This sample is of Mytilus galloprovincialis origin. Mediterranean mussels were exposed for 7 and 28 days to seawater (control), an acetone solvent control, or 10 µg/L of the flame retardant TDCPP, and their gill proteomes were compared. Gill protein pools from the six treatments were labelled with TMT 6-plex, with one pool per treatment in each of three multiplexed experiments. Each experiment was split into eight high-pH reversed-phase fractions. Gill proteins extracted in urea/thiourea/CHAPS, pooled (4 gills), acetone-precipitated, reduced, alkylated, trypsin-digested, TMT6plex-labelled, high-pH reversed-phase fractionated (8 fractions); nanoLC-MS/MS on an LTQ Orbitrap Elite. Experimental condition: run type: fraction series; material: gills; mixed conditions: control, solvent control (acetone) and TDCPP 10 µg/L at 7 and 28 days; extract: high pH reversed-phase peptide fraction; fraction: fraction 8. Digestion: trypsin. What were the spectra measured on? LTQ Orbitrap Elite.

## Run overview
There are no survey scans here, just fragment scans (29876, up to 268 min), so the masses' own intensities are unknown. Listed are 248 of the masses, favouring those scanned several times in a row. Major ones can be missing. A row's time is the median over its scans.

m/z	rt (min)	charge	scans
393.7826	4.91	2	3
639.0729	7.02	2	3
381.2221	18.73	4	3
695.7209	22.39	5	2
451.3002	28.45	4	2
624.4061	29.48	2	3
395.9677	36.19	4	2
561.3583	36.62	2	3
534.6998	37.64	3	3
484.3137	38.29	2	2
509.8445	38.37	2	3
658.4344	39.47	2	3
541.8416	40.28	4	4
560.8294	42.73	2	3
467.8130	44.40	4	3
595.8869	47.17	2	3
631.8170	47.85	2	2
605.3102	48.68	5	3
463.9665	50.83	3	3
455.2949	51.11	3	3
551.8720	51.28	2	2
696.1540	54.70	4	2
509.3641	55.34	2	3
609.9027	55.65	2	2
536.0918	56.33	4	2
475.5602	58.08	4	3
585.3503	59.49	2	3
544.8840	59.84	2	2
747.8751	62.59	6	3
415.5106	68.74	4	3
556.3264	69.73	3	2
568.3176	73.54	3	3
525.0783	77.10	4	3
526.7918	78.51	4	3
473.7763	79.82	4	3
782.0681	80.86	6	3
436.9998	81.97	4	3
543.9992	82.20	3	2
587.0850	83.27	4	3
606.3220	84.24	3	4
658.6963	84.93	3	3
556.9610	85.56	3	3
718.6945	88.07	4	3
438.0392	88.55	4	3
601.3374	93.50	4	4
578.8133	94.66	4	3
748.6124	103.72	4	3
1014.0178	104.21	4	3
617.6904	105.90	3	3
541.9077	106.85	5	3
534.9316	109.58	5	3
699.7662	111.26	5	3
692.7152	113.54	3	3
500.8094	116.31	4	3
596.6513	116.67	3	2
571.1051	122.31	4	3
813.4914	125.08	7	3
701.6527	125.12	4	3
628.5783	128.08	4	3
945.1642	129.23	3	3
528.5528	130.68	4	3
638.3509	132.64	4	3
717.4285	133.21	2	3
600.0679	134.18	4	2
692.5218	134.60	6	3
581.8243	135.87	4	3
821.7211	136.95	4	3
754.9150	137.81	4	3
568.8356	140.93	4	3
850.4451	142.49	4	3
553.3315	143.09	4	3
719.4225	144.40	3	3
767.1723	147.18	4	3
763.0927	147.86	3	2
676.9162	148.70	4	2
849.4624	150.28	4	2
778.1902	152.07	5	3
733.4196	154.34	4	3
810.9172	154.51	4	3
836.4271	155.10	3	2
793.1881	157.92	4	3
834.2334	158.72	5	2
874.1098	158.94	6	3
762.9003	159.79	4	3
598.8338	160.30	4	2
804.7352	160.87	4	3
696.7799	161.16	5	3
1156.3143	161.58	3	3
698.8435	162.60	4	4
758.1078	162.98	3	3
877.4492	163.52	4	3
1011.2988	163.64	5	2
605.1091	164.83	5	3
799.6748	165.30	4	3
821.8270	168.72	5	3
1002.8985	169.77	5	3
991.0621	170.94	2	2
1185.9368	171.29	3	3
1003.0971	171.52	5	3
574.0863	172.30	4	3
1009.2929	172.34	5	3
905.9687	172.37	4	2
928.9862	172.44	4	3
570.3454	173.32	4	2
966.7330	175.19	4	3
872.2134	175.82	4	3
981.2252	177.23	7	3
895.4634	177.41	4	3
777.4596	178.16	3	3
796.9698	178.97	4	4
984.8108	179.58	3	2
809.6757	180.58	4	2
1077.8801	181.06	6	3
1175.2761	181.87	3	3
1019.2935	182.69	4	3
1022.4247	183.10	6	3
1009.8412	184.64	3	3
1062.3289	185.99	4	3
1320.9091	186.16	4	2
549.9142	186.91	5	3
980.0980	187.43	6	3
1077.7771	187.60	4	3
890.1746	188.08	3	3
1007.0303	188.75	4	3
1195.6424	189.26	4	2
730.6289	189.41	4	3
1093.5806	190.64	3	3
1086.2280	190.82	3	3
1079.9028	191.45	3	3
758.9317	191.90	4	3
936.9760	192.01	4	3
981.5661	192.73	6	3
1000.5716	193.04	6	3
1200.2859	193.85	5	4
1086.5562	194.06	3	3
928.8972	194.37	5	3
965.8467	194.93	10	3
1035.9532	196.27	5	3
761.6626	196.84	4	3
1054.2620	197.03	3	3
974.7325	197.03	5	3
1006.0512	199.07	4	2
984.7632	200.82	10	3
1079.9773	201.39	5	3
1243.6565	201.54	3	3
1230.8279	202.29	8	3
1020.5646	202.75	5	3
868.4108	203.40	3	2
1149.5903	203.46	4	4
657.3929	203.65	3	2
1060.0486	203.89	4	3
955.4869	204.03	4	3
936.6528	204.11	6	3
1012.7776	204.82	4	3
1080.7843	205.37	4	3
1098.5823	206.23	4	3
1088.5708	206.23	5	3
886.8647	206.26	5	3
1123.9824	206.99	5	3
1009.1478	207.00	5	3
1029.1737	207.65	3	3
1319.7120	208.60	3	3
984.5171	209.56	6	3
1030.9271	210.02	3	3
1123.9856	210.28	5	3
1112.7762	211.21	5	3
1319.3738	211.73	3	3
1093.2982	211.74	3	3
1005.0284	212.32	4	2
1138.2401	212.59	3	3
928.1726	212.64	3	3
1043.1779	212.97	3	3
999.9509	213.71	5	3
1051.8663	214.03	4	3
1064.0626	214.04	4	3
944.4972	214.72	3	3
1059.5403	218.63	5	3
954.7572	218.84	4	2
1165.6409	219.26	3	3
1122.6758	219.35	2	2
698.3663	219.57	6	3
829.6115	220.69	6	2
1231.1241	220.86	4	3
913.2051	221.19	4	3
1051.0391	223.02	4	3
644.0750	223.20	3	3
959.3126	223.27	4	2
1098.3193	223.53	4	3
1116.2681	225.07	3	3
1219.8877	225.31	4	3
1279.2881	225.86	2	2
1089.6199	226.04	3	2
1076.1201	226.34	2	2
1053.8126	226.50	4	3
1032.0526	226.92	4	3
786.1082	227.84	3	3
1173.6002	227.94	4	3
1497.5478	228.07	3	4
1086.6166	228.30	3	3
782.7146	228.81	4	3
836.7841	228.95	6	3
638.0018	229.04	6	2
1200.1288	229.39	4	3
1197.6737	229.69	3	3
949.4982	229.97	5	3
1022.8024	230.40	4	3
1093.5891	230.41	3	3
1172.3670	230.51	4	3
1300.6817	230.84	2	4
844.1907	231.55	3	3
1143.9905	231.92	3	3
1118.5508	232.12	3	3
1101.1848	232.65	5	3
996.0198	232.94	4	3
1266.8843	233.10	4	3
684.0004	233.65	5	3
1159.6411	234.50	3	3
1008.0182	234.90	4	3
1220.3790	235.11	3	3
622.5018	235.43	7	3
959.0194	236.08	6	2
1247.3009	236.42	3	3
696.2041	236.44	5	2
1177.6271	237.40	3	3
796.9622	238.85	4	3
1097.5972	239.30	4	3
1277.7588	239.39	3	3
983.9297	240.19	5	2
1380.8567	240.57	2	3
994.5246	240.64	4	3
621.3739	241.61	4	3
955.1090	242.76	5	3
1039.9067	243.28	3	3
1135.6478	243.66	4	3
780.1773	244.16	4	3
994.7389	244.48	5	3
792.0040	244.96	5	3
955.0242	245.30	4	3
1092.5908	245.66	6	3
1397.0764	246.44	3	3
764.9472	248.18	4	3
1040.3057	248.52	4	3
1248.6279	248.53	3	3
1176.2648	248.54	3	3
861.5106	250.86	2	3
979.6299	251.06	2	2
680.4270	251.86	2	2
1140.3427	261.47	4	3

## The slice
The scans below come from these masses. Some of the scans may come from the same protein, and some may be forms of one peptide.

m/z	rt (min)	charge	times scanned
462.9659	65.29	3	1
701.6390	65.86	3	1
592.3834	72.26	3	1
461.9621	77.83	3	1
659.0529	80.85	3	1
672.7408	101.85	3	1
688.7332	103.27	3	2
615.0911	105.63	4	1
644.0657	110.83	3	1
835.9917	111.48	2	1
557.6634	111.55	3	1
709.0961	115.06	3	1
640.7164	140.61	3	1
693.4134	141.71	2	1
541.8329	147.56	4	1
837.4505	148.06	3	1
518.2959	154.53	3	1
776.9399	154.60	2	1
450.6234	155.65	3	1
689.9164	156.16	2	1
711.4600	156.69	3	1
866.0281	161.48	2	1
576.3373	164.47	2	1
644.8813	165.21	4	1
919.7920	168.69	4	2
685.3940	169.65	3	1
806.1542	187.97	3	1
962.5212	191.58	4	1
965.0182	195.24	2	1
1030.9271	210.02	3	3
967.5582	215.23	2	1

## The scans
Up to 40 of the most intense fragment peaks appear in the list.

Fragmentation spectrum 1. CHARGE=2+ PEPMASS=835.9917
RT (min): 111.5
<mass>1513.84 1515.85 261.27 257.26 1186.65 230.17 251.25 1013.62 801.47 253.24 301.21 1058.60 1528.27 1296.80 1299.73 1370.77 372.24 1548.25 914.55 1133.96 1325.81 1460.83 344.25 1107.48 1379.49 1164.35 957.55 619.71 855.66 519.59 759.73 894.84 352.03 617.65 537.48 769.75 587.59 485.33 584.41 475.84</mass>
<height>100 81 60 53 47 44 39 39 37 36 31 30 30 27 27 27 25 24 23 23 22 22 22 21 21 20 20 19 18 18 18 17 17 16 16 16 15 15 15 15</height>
Rank 1: [TMT6plex]-AALQTSLVIQQNR (99%)
From: Radial spoke head protein 9 homolog (MGAL_10B012726, A0A8B6GLW0)
Ions assigned:
ion	m/z
y10	1186.65
cleaved tag	230.17
b8	1013.62
b6	801.47
b1	301.21
y9	1058.60
y11	1299.73
y12	1370.77
b2	372.24
b7	914.55
a2	344.25
y8	957.55
b3	485.33

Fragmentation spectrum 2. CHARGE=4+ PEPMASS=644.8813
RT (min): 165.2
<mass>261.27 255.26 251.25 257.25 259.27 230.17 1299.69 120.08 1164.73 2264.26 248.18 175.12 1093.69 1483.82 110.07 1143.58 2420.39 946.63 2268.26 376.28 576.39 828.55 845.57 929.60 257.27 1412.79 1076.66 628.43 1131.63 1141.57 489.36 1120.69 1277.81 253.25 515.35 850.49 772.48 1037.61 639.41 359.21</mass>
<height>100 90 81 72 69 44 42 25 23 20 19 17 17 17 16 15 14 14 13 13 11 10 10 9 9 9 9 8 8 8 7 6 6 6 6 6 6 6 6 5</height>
Rank 1: [TMT6plex]-EK[TMT6plex]GYTFDIAFTSLLK[TMT6plex]R (99%)
From: phosphoglycerate mutase (2,3-diphosphoglycerate-dependent) (MGAL_10B040287, A0A8B6FA55)
Ions assigned:
ion	m/z
cleaved tag	230.17
b7	1299.69
imm(F)	120.08
y8	1164.73
y1	175.12
y7	1093.69
b9	1483.82
y6	946.63
y5-NH3	828.55
y5	845.57
y6-NH3	929.60
b8	1412.79
y7-NH3	1076.66
y3-NH3	628.43
y9	1277.81
y2-NH3	515.35
b5	1037.61
y9²⁺	639.41
b1	359.21

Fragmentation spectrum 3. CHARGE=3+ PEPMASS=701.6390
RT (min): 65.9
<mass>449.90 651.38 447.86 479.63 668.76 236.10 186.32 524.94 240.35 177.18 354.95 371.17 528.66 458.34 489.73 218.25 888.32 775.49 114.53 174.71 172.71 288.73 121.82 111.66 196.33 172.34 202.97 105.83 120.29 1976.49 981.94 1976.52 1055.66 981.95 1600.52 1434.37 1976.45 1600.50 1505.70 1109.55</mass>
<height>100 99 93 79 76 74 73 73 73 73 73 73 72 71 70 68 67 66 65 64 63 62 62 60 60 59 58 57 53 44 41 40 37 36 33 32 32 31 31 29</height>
Rank 1: no confident match

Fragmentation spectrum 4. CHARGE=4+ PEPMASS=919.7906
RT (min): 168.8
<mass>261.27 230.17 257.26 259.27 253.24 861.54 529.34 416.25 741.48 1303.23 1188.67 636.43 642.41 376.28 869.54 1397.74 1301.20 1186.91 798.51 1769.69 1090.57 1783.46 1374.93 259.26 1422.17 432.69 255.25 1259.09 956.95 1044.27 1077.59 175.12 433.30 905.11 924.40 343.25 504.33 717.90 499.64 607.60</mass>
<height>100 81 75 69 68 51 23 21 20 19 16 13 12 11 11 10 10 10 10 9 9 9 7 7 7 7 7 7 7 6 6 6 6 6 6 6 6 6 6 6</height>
Rank 1: [TMT6plex]-WILVGAPTSQDK[TMT6plex]FQTNVNK[TMT6plex]PGALFK[TMT6plex] (90%)
From: Integrin alpha 9 (MGAL_10B013679, A0A8B6HJY6)
Ions assigned:
ion	m/z
cleaved tag	230.17
y6	861.54
b2	529.34
b1	416.25
b4	741.48
y3	636.43
b3	642.41
y1	376.28
b6	869.54
b5	798.51

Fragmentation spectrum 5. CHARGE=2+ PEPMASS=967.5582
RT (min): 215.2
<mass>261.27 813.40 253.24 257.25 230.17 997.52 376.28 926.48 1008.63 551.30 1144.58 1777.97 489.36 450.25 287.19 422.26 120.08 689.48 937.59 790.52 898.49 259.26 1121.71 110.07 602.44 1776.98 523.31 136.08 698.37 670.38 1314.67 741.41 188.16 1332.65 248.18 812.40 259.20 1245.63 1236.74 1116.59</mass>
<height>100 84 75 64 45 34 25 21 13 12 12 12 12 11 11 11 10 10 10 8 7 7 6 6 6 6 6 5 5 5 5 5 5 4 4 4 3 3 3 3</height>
Rank 1: [TMT6plex]-GYTFDIAFTSLLK[TMT6plex] (99%)
From: phosphoglycerate mutase (2,3-diphosphoglycerate-dependent) (MGAL_10B040287, A0A8B6FA55)
Ions assigned:
ion	m/z
b5	813.40
cleaved tag	230.17
b7	997.52
y1	376.28
b6	926.48
y7	1008.63
b3	551.30
b8	1144.58
y2	489.36
b2	450.25
b1	287.19
a2	422.26
imm(F)	120.08
y4	689.48
y6	937.59
y5	790.52
a6	898.49
y8	1121.71
y3	602.44
a3	523.31
imm(Y)	136.08
b4	698.37
a4	670.38
b10	1332.65
a1	259.20
b9	1245.63
y9	1236.74
a8	1116.59

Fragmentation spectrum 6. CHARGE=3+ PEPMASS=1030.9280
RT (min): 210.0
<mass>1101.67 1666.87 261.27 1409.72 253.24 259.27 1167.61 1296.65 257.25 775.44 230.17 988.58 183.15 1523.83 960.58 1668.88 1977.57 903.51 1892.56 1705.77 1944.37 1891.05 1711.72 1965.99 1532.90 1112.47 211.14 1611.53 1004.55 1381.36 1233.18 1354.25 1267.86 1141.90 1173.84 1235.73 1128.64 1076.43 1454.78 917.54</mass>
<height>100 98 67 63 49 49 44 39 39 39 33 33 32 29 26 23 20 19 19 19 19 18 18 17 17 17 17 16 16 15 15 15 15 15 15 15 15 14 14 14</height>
Rank 1: [TMT6plex]-K[TMT6plex]ENSALPILGSLIEYTQPLYVQR (90%)
From: Sulfhydryl light chain (MGAL_10B017221, A0A8B6HH01)
Ions assigned:
ion	m/z
b6	1101.67
y14	1666.87
y11	1409.72
y9	1167.61
y10	1296.65
y6	775.44
cleaved tag	230.17
b5	988.58
int. LP-CO	183.15
a5	960.58
y7	903.51
int. LP	211.14
y8	1004.55
b4	917.54

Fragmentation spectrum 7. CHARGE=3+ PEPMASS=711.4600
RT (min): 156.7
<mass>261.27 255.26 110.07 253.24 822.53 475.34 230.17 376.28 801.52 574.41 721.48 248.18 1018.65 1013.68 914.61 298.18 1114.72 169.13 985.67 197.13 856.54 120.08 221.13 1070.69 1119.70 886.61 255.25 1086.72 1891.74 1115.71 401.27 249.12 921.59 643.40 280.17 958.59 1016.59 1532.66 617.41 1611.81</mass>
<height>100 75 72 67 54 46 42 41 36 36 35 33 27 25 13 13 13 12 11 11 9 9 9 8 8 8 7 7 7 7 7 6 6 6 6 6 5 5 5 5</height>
Rank 1: [TMT6plex]-VK[TMT6plex]DIVTPVTFVVK[TMT6plex] (99%)
From: Integrin alpha 9 (MGAL_10B013679, A0A8B6HJY6)
Ions assigned:
ion	m/z
y5	822.53
y2	475.34
cleaved tag	230.17
y1	376.28
b3	801.52
y3	574.41
y4	721.48
y7	1018.65
b5	1013.68
b4	914.61
int. VTP	298.18
b6	1114.72
a5	985.67
imm(F)	120.08
y8	1119.70
a4	886.61
b3²⁺	401.27
y6	921.59
int. VTP-H2O	280.17

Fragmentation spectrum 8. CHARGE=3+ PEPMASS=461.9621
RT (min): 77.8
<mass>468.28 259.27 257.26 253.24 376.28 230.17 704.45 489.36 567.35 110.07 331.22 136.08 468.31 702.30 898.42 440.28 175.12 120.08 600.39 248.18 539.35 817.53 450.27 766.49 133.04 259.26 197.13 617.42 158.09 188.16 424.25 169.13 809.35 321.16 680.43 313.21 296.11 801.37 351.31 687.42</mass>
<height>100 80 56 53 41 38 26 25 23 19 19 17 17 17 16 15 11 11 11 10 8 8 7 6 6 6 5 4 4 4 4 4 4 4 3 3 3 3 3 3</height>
Rank 1: [TMT6plex]-THVLSQLK[TMT6plex] (99%)
From: alanine transaminase (MGAL_10B047857, A0A8B6EIW3)
Ions assigned:
ion	m/z
b2	468.28
y1	376.28
cleaved tag	230.17
y4	704.45
y2	489.36
b3	567.35
imm(H)	110.07
b1	331.22
a2	440.28
y3-NH3	600.39
a3	539.35
y5	817.53
b2-H2O	450.27
y3	617.42
b4	680.43
y4-NH3	687.42

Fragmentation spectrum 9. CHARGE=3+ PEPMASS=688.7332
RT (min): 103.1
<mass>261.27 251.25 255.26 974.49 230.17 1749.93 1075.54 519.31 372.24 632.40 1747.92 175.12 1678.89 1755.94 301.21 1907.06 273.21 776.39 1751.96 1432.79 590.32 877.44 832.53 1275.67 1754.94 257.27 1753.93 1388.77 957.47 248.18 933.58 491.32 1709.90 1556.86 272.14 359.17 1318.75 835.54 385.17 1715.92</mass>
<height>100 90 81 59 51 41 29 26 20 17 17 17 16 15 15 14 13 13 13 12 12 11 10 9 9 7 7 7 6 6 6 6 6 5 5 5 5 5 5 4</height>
Rank 1: [TMT6plex]-AAFIK[TMT6plex]TPTGETLSNR (99%)
From: Radial spoke head protein 9 homolog (MGAL_10B012726, A0A8B6GLW0)
Ions assigned:
ion	m/z
y9	974.49
cleaved tag	230.17
y10	1075.54
b3	519.31
b2	372.24
b4	632.40
y1	175.12
b1	301.21
a1	273.21
y7	776.39
y11	1432.79
y5	590.32
y8	877.44
y9-NH3	957.47
a3	491.32
y2-NH3	272.14
y3-NH3	359.17
int. PTGE	385.17

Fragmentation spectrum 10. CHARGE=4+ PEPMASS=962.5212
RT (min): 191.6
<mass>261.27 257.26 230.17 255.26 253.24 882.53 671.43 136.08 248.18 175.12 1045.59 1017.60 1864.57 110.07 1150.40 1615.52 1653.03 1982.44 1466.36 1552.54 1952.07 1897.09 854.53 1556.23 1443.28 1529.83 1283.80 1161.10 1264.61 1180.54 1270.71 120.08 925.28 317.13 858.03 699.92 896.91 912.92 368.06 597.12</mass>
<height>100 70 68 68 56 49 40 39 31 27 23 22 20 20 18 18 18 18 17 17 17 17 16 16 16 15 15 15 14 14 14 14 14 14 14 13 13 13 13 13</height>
Rank 1: [TMT6plex]-LIQSPNYPSNYPTGLEC[Carbamidomethyl]TWLIK[TMT6plex]GPANSLVR (60%)
From: Metalloendopeptidase (MGAL_10B089820, A0A8B6E910), if the peptide is right
Ions assigned:
ion	m/z
cleaved tag	230.17
b6	882.53
b4	671.43
imm(Y)	136.08
y1	175.12
b7	1045.59
a7	1017.60
a6	854.53
y10	1283.80

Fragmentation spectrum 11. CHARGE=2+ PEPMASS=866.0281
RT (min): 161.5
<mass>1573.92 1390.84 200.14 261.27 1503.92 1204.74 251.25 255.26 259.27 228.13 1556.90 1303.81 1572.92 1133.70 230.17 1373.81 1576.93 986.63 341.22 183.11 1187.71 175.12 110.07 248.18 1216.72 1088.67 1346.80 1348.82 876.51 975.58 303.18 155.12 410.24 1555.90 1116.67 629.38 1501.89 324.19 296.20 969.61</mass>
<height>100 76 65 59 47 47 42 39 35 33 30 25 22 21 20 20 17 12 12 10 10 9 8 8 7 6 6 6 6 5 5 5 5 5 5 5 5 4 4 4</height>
Rank 1: NLLSVAFK[TMT6plex]NVIGAR (99%)
From: 14-3-3 protein epsilon (MGAL_10B038779, A0A8B6GKK5)
Ions assigned:
ion	m/z
y11	1390.84
a2	200.14
y12	1503.92
y9	1204.74
b2	228.13
y10	1303.81
y8	1133.70
cleaved tag	230.17
y11-NH3	1373.81
y7	986.63
b3	341.22
y9-NH3	1187.71
y1	175.12
b9	1216.72
y3	303.18
b4-H2O	410.24
y8-NH3	1116.67
y6	629.38
b3-NH3	324.19
y7-NH3	969.61

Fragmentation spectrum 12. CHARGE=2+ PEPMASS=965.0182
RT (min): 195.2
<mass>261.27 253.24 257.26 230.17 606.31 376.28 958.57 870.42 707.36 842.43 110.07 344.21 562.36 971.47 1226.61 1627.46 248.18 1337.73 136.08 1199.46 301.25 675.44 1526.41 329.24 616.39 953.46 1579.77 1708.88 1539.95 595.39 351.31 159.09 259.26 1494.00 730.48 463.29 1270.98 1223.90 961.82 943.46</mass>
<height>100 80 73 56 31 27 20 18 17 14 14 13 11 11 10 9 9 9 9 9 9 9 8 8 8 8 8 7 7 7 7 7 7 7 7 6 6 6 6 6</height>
Rank 1: [TMT6plex]-NFDTYTPWLWK[TMT6plex] (99%)
From: Metalloendopeptidase (MGAL_10B089820, A0A8B6E910)
Ions assigned:
ion	m/z
cleaved tag	230.17
b3	606.31
y1	376.28
y5	958.57
b5	870.42
b4	707.36
a5	842.43
b1	344.21
y2	562.36
b6	971.47
imm(Y)	136.08
y3	675.44
b6-H2O	953.46
imm(W)	159.09
a2	463.29

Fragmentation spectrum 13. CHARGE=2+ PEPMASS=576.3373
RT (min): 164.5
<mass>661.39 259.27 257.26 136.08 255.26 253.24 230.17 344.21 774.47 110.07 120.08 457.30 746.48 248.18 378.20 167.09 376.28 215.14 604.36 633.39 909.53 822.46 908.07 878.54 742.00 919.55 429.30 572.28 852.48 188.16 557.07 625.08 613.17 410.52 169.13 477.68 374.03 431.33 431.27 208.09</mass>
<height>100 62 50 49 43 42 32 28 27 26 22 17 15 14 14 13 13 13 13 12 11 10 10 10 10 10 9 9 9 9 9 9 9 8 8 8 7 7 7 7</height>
Rank 1: none found

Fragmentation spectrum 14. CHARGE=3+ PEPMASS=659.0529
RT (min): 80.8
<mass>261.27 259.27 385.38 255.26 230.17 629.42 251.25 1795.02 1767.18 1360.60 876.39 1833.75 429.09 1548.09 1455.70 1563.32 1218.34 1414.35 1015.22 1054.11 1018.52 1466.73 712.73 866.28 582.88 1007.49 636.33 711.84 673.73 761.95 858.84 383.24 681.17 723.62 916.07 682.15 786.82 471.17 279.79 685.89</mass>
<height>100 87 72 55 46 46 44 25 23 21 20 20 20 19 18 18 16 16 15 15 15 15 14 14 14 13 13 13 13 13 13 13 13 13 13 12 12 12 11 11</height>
Rank 1: [TMT6plex]-C[Carbamidomethyl]PAC[Carbamidomethyl]GTLK[TMT6plex]PGVK[TMT6plex] (60%)
From: Nuclear pore complex protein Nup153 (MGAL_10B086881, A0A8B6H8V2), if the peptide is right
Ions assigned:
ion	m/z
cleaved tag	230.17
y4	629.42
b6	876.39

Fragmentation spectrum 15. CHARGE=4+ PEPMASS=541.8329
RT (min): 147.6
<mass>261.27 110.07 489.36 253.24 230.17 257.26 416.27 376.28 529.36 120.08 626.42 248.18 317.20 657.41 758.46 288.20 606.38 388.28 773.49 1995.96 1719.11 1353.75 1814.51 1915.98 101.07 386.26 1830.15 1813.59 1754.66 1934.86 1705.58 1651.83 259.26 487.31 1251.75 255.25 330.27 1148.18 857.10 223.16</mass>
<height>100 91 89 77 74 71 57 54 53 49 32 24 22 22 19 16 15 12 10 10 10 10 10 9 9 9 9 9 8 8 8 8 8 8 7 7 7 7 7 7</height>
Rank 1: [TMT6plex]-SVLQTFK[TMT6plex]EFHLK[TMT6plex] (99%)
From: alanine transaminase (MGAL_10B047857, A0A8B6EIW3)
Ions assigned:
ion	m/z
imm(H)	110.07
y2	489.36
cleaved tag	230.17
b2	416.27
y1	376.28
b3	529.36
imm(F)	120.08
y3	626.42
b1	317.20
b4	657.41
b5	758.46
int. TFK[TMT6plex]	606.38
a2	388.28
y4	773.49
imm(Q)	101.07
int. K[TMT6plex]E	487.31

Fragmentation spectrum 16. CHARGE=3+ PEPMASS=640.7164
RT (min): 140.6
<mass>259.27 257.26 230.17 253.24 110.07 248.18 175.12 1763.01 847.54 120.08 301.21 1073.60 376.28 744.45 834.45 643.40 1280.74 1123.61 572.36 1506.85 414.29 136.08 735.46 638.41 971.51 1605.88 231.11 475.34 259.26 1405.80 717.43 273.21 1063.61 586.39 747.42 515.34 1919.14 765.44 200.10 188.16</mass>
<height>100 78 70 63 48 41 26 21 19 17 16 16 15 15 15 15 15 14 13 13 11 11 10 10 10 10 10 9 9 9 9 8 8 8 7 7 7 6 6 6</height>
Rank 1: [TMT6plex]-AITGATLTDIMAK[TMT6plex]R (99%)
From: Large ribosomal subunit protein eL24 (MGAL_10B009541, A0A8B6C757)
Ions assigned:
ion	m/z
cleaved tag	230.17
y1	175.12
y5	847.54
b1	301.21
b9	1073.60
b6	744.45
b5	643.40
b4	572.36
y12	1506.85
b2	414.29
y11	1405.80
y4-NH3	717.43
a1	273.21
y7	1063.61
y3-NH3	586.39
b3	515.34

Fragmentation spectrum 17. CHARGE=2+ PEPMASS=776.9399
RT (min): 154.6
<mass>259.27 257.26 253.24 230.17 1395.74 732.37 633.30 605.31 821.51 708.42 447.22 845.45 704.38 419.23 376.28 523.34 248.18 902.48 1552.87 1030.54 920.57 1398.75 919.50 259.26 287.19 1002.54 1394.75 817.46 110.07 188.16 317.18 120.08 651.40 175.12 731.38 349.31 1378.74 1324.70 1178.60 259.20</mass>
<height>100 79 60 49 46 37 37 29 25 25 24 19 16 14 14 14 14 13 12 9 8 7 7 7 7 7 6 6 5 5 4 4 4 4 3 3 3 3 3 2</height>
Rank 1: [TMT6plex]-GC[Carbamidomethyl]WVLGQFK[TMT6plex] (99%)
From: Uncharacterized protein (MGAL_10B054671, A0A8B6E647)
Ions assigned:
ion	m/z
cleaved tag	230.17
b4	732.37
b3	633.30
a3	605.31
y5	821.51
y4	708.42
b2	447.22
b5	845.45
a4	704.38
a2	419.23
y1	376.28
y2	523.34
b6	902.48
precursor	1552.87
b7	1030.54
y6	920.57
b1	287.19
a7	1002.54
a5	817.46
imm(F)	120.08
y3	651.40
a1	259.20

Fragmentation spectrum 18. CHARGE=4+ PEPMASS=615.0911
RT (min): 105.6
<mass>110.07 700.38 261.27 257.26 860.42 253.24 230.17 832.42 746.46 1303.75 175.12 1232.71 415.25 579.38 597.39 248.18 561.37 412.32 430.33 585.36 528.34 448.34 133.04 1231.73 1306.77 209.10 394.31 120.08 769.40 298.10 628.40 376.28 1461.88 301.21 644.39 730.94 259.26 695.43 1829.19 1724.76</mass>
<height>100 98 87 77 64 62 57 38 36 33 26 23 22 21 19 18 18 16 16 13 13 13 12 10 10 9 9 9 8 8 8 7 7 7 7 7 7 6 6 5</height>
Rank 1: [TMT6plex]-ANIGDC[Carbamidomethyl]HATGQK[TMT6plex]PLTFLR (99%)
From: alanine transaminase (MGAL_10B083291, A0A8B6CBI6)
Ions assigned:
ion	m/z
imm(H)	110.07
b5	700.38
b6	860.42
cleaved tag	230.17
a6	832.42
y6	746.46
y1	175.12
b2	415.25
b4	585.36
b3	528.34
imm(C(cam))	133.04
imm(F)	120.08
b1	301.21
int. TGQK[TMT6plex]	644.39
y11²⁺	730.94
y10²⁺	695.43

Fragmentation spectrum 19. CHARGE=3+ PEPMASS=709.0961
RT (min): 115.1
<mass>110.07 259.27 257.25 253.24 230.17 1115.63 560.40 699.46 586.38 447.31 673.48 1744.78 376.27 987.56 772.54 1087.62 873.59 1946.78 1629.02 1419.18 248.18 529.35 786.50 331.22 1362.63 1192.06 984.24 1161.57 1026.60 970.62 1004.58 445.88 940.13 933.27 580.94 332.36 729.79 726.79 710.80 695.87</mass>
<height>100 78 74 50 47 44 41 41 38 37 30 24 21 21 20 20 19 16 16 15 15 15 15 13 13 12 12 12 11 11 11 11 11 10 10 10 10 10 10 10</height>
Rank 1: [TMT6plex]-TVVGISSGGQHTVLLAK[TMT6plex] (99%)
From: Regulator of chromosome condensation (MGAL_10B084694, A0A8B6C9G5)
Ions assigned:
ion	m/z
imm(H)	110.07
cleaved tag	230.17
b10	1115.63
y3	560.40
b5	699.46
b4	586.38
y2	447.31
y4	673.48
y1	376.27
b9	987.56
y5	772.54
a10	1087.62
y6	873.59
b3	529.35
b6	786.50
b1	331.22

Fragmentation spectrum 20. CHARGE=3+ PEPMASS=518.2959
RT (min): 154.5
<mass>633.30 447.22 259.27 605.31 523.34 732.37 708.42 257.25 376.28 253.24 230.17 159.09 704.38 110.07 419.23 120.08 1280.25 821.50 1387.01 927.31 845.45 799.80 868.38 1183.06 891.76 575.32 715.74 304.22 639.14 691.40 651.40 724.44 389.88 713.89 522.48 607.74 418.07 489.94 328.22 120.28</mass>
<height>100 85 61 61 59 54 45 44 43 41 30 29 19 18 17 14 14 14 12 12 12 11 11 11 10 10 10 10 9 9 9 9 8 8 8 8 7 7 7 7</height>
Same neutral mass as scan 17, in a different charge state and at about the same time. Recurring here: scan 17's b3, b4, b5, y1, y2, y3, y4 and y5.
Rank 1: [TMT6plex]-GC[Carbamidomethyl]WVLGQFK[TMT6plex] (99%)
From: Uncharacterized protein (MGAL_10B054671, A0A8B6E647)
Ions assigned:
ion	m/z
b3	633.30
b2	447.22
a3	605.31
y2	523.34
b4	732.37
y4	708.42
y1	376.28
cleaved tag	230.17
imm(W)	159.09
a4	704.38
a2	419.23
imm(F)	120.08
y5	821.50
b5	845.45
y4-NH3	691.40
y3	651.40

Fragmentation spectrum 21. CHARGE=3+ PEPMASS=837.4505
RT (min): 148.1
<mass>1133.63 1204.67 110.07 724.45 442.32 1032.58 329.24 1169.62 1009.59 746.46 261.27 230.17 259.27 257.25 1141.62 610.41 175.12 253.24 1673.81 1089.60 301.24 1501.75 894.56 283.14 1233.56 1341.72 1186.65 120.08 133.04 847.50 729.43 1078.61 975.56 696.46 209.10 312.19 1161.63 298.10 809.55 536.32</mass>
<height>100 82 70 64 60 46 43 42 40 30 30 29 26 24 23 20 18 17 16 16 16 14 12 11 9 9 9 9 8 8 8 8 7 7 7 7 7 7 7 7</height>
Rank 1: [TMT6plex]-VLPANIGDC[Carbamidomethyl]HATGQTPITFIR (99%)
From: alanine transaminase (MGAL_10B047857, A0A8B6EIW3)
Ions assigned:
ion	m/z
y10	1133.63
y11	1204.67
imm(H)	110.07
b5	724.45
b2	442.32
y9	1032.58
b1	329.24
b9	1169.62
b8	1009.59
y6	746.46
cleaved tag	230.17
a9	1141.62
b4	610.41
y1	175.12
y15	1673.81
a1	301.24
y13	1501.75
b7	894.56
int. PAN	283.14
y12	1341.72
y11-H2O	1186.65
imm(F)	120.08
imm(C(cam))	133.04
y7	847.50
y6-NH3	729.43
y8	975.56
a5	696.46
int. HA	209.10
int. TPI	312.19
int. C[Carbamidomethyl]H	298.10
y4	536.32

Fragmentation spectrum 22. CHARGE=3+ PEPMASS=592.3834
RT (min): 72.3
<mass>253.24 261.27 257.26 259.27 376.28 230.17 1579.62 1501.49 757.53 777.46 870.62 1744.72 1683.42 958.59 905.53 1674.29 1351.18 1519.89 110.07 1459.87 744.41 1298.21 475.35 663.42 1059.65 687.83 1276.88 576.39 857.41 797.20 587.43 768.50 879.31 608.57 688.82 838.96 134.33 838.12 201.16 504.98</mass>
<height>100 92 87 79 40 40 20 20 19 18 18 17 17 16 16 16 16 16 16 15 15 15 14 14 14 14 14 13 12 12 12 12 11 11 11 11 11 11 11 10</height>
Rank 1: [TMT6plex]-K[TMT6plex]AVIQNSTVK[TMT6plex] (99%)
From: A-kinase anchor protein 2 C-terminal domain-containing protein (MGAL_10B064131, A0A8B6H5M6)
Ions assigned:
ion	m/z
y1	376.28
cleaved tag	230.17
b3	757.53
y5	777.46
b4	870.62
y6	905.53
y2	475.35
y4	663.42
y3	576.39
b1	587.43

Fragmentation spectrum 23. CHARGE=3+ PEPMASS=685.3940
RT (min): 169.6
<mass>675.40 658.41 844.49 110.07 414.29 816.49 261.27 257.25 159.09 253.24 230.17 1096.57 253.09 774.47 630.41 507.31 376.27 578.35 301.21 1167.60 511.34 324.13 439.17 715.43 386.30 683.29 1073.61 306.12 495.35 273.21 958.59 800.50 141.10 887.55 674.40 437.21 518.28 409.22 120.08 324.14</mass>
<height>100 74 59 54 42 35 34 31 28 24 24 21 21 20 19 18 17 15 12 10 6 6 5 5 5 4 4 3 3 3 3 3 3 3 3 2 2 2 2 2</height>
Rank 1: [TMT6plex]-ALPFWHDAIVPAMK[TMT6plex] (99%)
From: phosphoglycerate mutase (2,3-diphosphoglycerate-dependent) (MGAL_10B040287, A0A8B6FA55)
Ions assigned:
ion	m/z
y4	675.40
b4	658.41
b5	844.49
imm(H)	110.07
b2	414.29
a5	816.49
imm(W)	159.09
cleaved tag	230.17
b7	1096.57
int. HD	253.09
y5	774.47
a4	630.41
y2	507.31
y1	376.27
y3	578.35
b1	301.21
b8	1167.60
b3	511.34
int. HDA	324.13
int. WHD	439.17
a2	386.30
int. PFWHD	683.29
a1	273.21
y7	958.59
y6	887.55
int. HDAI	437.21
imm(F)	120.08
int. WH	324.14

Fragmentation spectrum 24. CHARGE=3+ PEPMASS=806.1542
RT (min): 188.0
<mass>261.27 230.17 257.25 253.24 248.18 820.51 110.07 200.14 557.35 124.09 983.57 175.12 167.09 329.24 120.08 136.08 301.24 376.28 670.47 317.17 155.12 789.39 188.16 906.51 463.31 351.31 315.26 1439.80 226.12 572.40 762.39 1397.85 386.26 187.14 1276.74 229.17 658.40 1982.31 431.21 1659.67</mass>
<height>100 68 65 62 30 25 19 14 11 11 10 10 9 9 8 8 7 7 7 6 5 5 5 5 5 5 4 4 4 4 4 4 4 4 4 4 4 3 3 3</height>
Rank 1: [TMT6plex]-VLDTFTIGK[TMT6plex]YPFLSK[TMT6plex] (99%)
From: Integrin alpha 9 (MGAL_10B013679, A0A8B6HJY6)
Ions assigned:
ion	m/z
cleaved tag	230.17
y5	820.51
b3	557.35
y6	983.57
b1	329.24
imm(F)	120.08
imm(Y)	136.08
a1	301.24
y1	376.28
b6	906.51
y2	463.31
y8	1397.85
b4	658.40

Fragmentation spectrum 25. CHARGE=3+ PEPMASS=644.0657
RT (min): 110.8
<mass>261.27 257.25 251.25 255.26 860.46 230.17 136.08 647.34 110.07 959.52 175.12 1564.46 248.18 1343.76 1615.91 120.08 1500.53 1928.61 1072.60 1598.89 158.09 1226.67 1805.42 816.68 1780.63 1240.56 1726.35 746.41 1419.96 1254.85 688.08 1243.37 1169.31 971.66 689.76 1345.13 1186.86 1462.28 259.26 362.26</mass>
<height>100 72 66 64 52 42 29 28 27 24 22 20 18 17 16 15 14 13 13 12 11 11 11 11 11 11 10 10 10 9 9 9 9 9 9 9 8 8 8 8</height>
Rank 1: [TMT6plex]-K[TMT6plex]TGLIVNVSSAGGLR (99%)
From: Dehydrogenase/reductase SDR family member 1 (MGAL_10B080581, A0A8B6BVJ9)
Ions assigned:
ion	m/z
y9	860.46
cleaved tag	230.17
y7	647.34
y10	959.52
y1	175.12
y14	1343.76
y11	1072.60
y1-NH3	158.09
y8	746.41
b5	971.66

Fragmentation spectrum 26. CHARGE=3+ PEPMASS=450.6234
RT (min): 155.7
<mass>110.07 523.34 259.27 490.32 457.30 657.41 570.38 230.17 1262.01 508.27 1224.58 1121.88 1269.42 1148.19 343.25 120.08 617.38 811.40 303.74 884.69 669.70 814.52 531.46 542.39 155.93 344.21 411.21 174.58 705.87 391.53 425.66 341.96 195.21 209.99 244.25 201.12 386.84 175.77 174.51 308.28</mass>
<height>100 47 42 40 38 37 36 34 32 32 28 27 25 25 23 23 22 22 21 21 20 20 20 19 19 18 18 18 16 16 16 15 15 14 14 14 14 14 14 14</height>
Rank 1: [TMT6plex]-NLLSVAFK[TMT6plex] (95%)
From: 14-3-3 protein epsilon (MGAL_10B038779, A0A8B6GKK5)
Ions assigned:
ion	m/z
y2	523.34
b2	457.30
b4	657.41
b3	570.38
cleaved tag	230.17
imm(F)	120.08
a3	542.39
b1	344.21

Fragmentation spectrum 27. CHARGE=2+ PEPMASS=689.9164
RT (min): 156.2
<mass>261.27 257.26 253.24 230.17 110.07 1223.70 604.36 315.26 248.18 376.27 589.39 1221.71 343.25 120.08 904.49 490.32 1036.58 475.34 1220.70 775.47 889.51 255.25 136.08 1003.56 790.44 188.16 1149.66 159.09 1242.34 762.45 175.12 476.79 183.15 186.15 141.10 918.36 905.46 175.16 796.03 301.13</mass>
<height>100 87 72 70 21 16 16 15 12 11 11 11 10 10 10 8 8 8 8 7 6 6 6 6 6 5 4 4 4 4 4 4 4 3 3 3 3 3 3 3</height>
Rank 1: [TMT6plex]-IFNWNVK[TMT6plex] (99%)
From: Signal peptidase complex subunit 3 (MGAL_10B076934, A0A8B6FDM2)
Ions assigned:
ion	m/z
cleaved tag	230.17
b3	604.36
a1	315.26
y1	376.27
y3	589.39
b1	343.25
imm(F)	120.08
b5	904.49
b2	490.32
y6	1036.58
y2	475.34
y4	775.47
y5	889.51
b6	1003.56
b4	790.44
imm(W)	159.09
a4	762.45

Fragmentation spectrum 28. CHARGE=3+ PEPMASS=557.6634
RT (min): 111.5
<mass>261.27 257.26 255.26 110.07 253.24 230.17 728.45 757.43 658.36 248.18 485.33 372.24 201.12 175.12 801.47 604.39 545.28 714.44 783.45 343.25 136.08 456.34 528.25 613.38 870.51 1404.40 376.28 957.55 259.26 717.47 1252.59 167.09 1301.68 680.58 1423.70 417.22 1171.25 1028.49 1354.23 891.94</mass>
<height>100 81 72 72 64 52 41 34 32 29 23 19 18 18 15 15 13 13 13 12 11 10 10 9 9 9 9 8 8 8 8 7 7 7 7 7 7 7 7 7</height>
Same neutral mass as scan 1, at another charge and at about the same time. The peaks in common include scan 1's b2, b3, b6 and y8.
Rank 1: [TMT6plex]-AALQTSLVIQQNR (99%)
From: Radial spoke head protein 9 homolog (MGAL_10B012726, A0A8B6GLW0)
Ions assigned:
ion	m/z
cleaved tag	230.17
y6	757.43
y5	658.36
b3	485.33
b2	372.24
y1	175.12
b6	801.47
y4	545.28
b5	714.44
b6-H2O	783.45
y4-NH3	528.25
b4	613.38
y7	870.51
y8	957.55
y3	417.22

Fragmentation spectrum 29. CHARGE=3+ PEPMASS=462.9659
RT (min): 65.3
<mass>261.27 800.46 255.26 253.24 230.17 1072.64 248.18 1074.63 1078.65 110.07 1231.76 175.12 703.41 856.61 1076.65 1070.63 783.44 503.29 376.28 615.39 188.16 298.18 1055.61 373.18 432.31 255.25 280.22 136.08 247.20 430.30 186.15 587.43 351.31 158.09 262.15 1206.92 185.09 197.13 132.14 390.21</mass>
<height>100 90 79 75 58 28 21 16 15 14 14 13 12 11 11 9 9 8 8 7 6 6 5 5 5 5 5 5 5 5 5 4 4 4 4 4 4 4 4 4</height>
Rank 1: [TMT6plex]-K[TMT6plex]PSIIQSR (99%)
From: cAMP-regulated phosphoprotein 19 (MGAL_10B003371, A0A8B6DBX6)
Ions assigned:
ion	m/z
y7	800.46
cleaved tag	230.17
y1	175.12
y6	703.41
y7-NH3	783.44
y4	503.29
int. PSI	298.18
y3-NH3	373.18
b1	587.43
y1-NH3	158.09
y2	262.15
y3	390.21

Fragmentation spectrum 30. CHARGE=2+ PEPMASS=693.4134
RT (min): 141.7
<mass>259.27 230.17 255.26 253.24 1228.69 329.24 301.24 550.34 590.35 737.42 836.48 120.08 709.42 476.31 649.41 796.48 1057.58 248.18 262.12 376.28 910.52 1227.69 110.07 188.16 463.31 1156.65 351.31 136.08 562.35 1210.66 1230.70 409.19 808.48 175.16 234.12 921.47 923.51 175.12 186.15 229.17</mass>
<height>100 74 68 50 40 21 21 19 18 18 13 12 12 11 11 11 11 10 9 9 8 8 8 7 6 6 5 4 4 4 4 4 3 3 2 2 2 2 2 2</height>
Rank 1: [TMT6plex]-VFNFVSSK[TMT6plex] (99%)
From: Large ribosomal subunit protein eL24 (MGAL_10B009541, A0A8B6C757)
Ions assigned:
ion	m/z
cleaved tag	230.17
b1	329.24
a1	301.24
y3	550.34
b3	590.35
b4	737.42
b5	836.48
imm(F)	120.08
a4	709.42
b2	476.31
y4	649.41
y5	796.48
y7	1057.58
y1	376.28
y6	910.52
y2	463.31
a3	562.35
int. FNF	409.19

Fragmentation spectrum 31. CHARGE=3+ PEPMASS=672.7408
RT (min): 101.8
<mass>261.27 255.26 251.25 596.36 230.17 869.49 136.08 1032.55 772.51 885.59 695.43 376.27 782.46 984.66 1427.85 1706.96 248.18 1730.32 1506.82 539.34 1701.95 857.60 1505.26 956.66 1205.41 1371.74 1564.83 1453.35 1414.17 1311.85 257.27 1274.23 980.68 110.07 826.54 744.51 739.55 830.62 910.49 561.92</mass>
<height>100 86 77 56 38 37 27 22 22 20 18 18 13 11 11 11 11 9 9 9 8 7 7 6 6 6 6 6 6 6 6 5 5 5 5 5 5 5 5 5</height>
Rank 1: [TMT6plex]-K[TMT6plex]GQLVYSSVGYK[TMT6plex] (99%)
From: Poly [ADP-ribose] polymerase (MGAL_10B060864, A0A8B6H758)
Ions assigned:
ion	m/z
y3	596.36
cleaved tag	230.17
y6	869.49
imm(Y)	136.08
y7	1032.55
b3	772.51
b4	885.59
y4	695.43
y1	376.27
y5	782.46
b5	984.66
y2	539.34
a4	857.60
a5	956.66
a3	744.51

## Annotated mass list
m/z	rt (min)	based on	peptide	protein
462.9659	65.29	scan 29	[TMT6plex]-K[TMT6plex]PSIIQSR	cAMP-regulated phosphoprotein 19 (A0A8B6DBX6)
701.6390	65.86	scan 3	unassigned	-
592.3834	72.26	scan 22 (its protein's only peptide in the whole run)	[TMT6plex]-K[TMT6plex]AVIQNSTVK[TMT6plex]	A-kinase anchor protein 2 C-terminal domain-containing protein (A0A8B6H5M6) (rests on one peptide)
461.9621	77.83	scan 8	[TMT6plex]-THVLSQLK[TMT6plex]	alanine transaminase (A0A8B6EIW3)
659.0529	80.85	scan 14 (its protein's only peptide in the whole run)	[TMT6plex]-C[Carbamidomethyl]PAC[Carbamidomethyl]GTLK[TMT6plex]PGVK[TMT6plex] (uncertain)	Nuclear pore complex protein Nup153 (A0A8B6H8V2), if the peptide is right (rests on one peptide)
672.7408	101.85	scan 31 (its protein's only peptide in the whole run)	[TMT6plex]-K[TMT6plex]GQLVYSSVGYK[TMT6plex]	Poly [ADP-ribose] polymerase (A0A8B6H758) (rests on one peptide)
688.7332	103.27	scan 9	[TMT6plex]-AAFIK[TMT6plex]TPTGETLSNR	Radial spoke head protein 9 homolog (A0A8B6GLW0)
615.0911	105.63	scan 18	[TMT6plex]-ANIGDC[Carbamidomethyl]HATGQK[TMT6plex]PLTFLR	alanine transaminase (A0A8B6CBI6)
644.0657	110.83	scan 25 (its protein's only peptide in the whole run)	[TMT6plex]-K[TMT6plex]TGLIVNVSSAGGLR	Dehydrogenase/reductase SDR family member 1 (A0A8B6BVJ9) (rests on one peptide)
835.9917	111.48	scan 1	[TMT6plex]-AALQTSLVIQQNR	Radial spoke head protein 9 homolog (A0A8B6GLW0)
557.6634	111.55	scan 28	[TMT6plex]-AALQTSLVIQQNR	Radial spoke head protein 9 homolog (A0A8B6GLW0)
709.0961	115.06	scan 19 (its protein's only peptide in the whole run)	[TMT6plex]-TVVGISSGGQHTVLLAK[TMT6plex]	Regulator of chromosome condensation (A0A8B6C9G5) (rests on one peptide)
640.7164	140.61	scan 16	[TMT6plex]-AITGATLTDIMAK[TMT6plex]R	Large ribosomal subunit protein eL24 (A0A8B6C757)
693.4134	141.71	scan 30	[TMT6plex]-VFNFVSSK[TMT6plex]	Large ribosomal subunit protein eL24 (A0A8B6C757)
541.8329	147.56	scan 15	[TMT6plex]-SVLQTFK[TMT6plex]EFHLK[TMT6plex]	alanine transaminase (A0A8B6EIW3)
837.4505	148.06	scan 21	[TMT6plex]-VLPANIGDC[Carbamidomethyl]HATGQTPITFIR	alanine transaminase (A0A8B6EIW3)
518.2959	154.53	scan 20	[TMT6plex]-GC[Carbamidomethyl]WVLGQFK[TMT6plex]	Uncharacterized protein (A0A8B6E647)
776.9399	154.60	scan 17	[TMT6plex]-GC[Carbamidomethyl]WVLGQFK[TMT6plex]	Uncharacterized protein (A0A8B6E647)
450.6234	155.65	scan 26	[TMT6plex]-NLLSVAFK[TMT6plex]	14-3-3 protein epsilon (A0A8B6GKK5)
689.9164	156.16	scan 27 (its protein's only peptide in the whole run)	[TMT6plex]-IFNWNVK[TMT6plex]	Signal peptidase complex subunit 3 (A0A8B6FDM2) (rests on one peptide)
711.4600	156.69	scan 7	[TMT6plex]-VK[TMT6plex]DIVTPVTFVVK[TMT6plex]	Integrin alpha 9 (A0A8B6HJY6)
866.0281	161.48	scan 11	NLLSVAFK[TMT6plex]NVIGAR	14-3-3 protein epsilon (A0A8B6GKK5)
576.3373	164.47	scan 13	unassigned	-
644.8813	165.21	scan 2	[TMT6plex]-EK[TMT6plex]GYTFDIAFTSLLK[TMT6plex]R	phosphoglycerate mutase (2,3-diphosphoglycerate-dependent) (A0A8B6FA55)
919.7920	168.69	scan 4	[TMT6plex]-WILVGAPTSQDK[TMT6plex]FQTNVNK[TMT6plex]PGALFK[TMT6plex]	Integrin alpha 9 (A0A8B6HJY6)
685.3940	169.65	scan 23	[TMT6plex]-ALPFWHDAIVPAMK[TMT6plex]	phosphoglycerate mutase (2,3-diphosphoglycerate-dependent) (A0A8B6FA55)
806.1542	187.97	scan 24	[TMT6plex]-VLDTFTIGK[TMT6plex]YPFLSK[TMT6plex]	Integrin alpha 9 (A0A8B6HJY6)
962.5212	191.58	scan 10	[TMT6plex]-LIQSPNYPSNYPTGLEC[Carbamidomethyl]TWLIK[TMT6plex]GPANSLVR (uncertain)	Metalloendopeptidase (A0A8B6E910), if the peptide is right
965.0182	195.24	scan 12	[TMT6plex]-NFDTYTPWLWK[TMT6plex]	Metalloendopeptidase (A0A8B6E910)
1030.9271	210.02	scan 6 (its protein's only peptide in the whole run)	[TMT6plex]-K[TMT6plex]ENSALPILGSLIEYTQPLYVQR	Sulfhydryl light chain (A0A8B6HH01) (rests on one peptide)
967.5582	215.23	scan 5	[TMT6plex]-GYTFDIAFTSLLK[TMT6plex]	phosphoglycerate mutase (2,3-diphosphoglycerate-dependent) (A0A8B6FA55)

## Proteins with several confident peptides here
- Scans 1, 9 and 28: 2 peptides of Radial spoke head protein 9 homolog (MGAL_10B012726, A0A8B6GLW0). These scans cover residues 68-80 and 199-213 of its 318 residues.
- Scans 2, 5 and 23: 3 peptides of phosphoglycerate mutase (2,3-diphosphoglycerate-dependent) (MGAL_10B040287, A0A8B6FA55). These scans cover residues 47-62 and 161-174 of its 251 residues.
- Scans 4, 7 and 24: 3 peptides of Integrin alpha 9 (MGAL_10B013679, A0A8B6HJY6). These scans cover residues 55-79, 162-176 and 579-591 of its 968 residues.
- Scans 8, 15 and 21: 3 peptides of alanine transaminase (MGAL_10B047857, A0A8B6EIW3). These scans cover residues 61-81, 377-384 and 476-487 of its 493 residues.
- Scans 11 and 26: 2 peptides of 14-3-3 protein epsilon (MGAL_10B038779, A0A8B6GKK5). These scans cover residues 197-210 of its 410 residues.
- Scans 16 and 30: 2 peptides of Large ribosomal subunit protein eL24 (MGAL_10B009541, A0A8B6C757). These scans cover residues 28-35 and 81-94 of its 154 residues.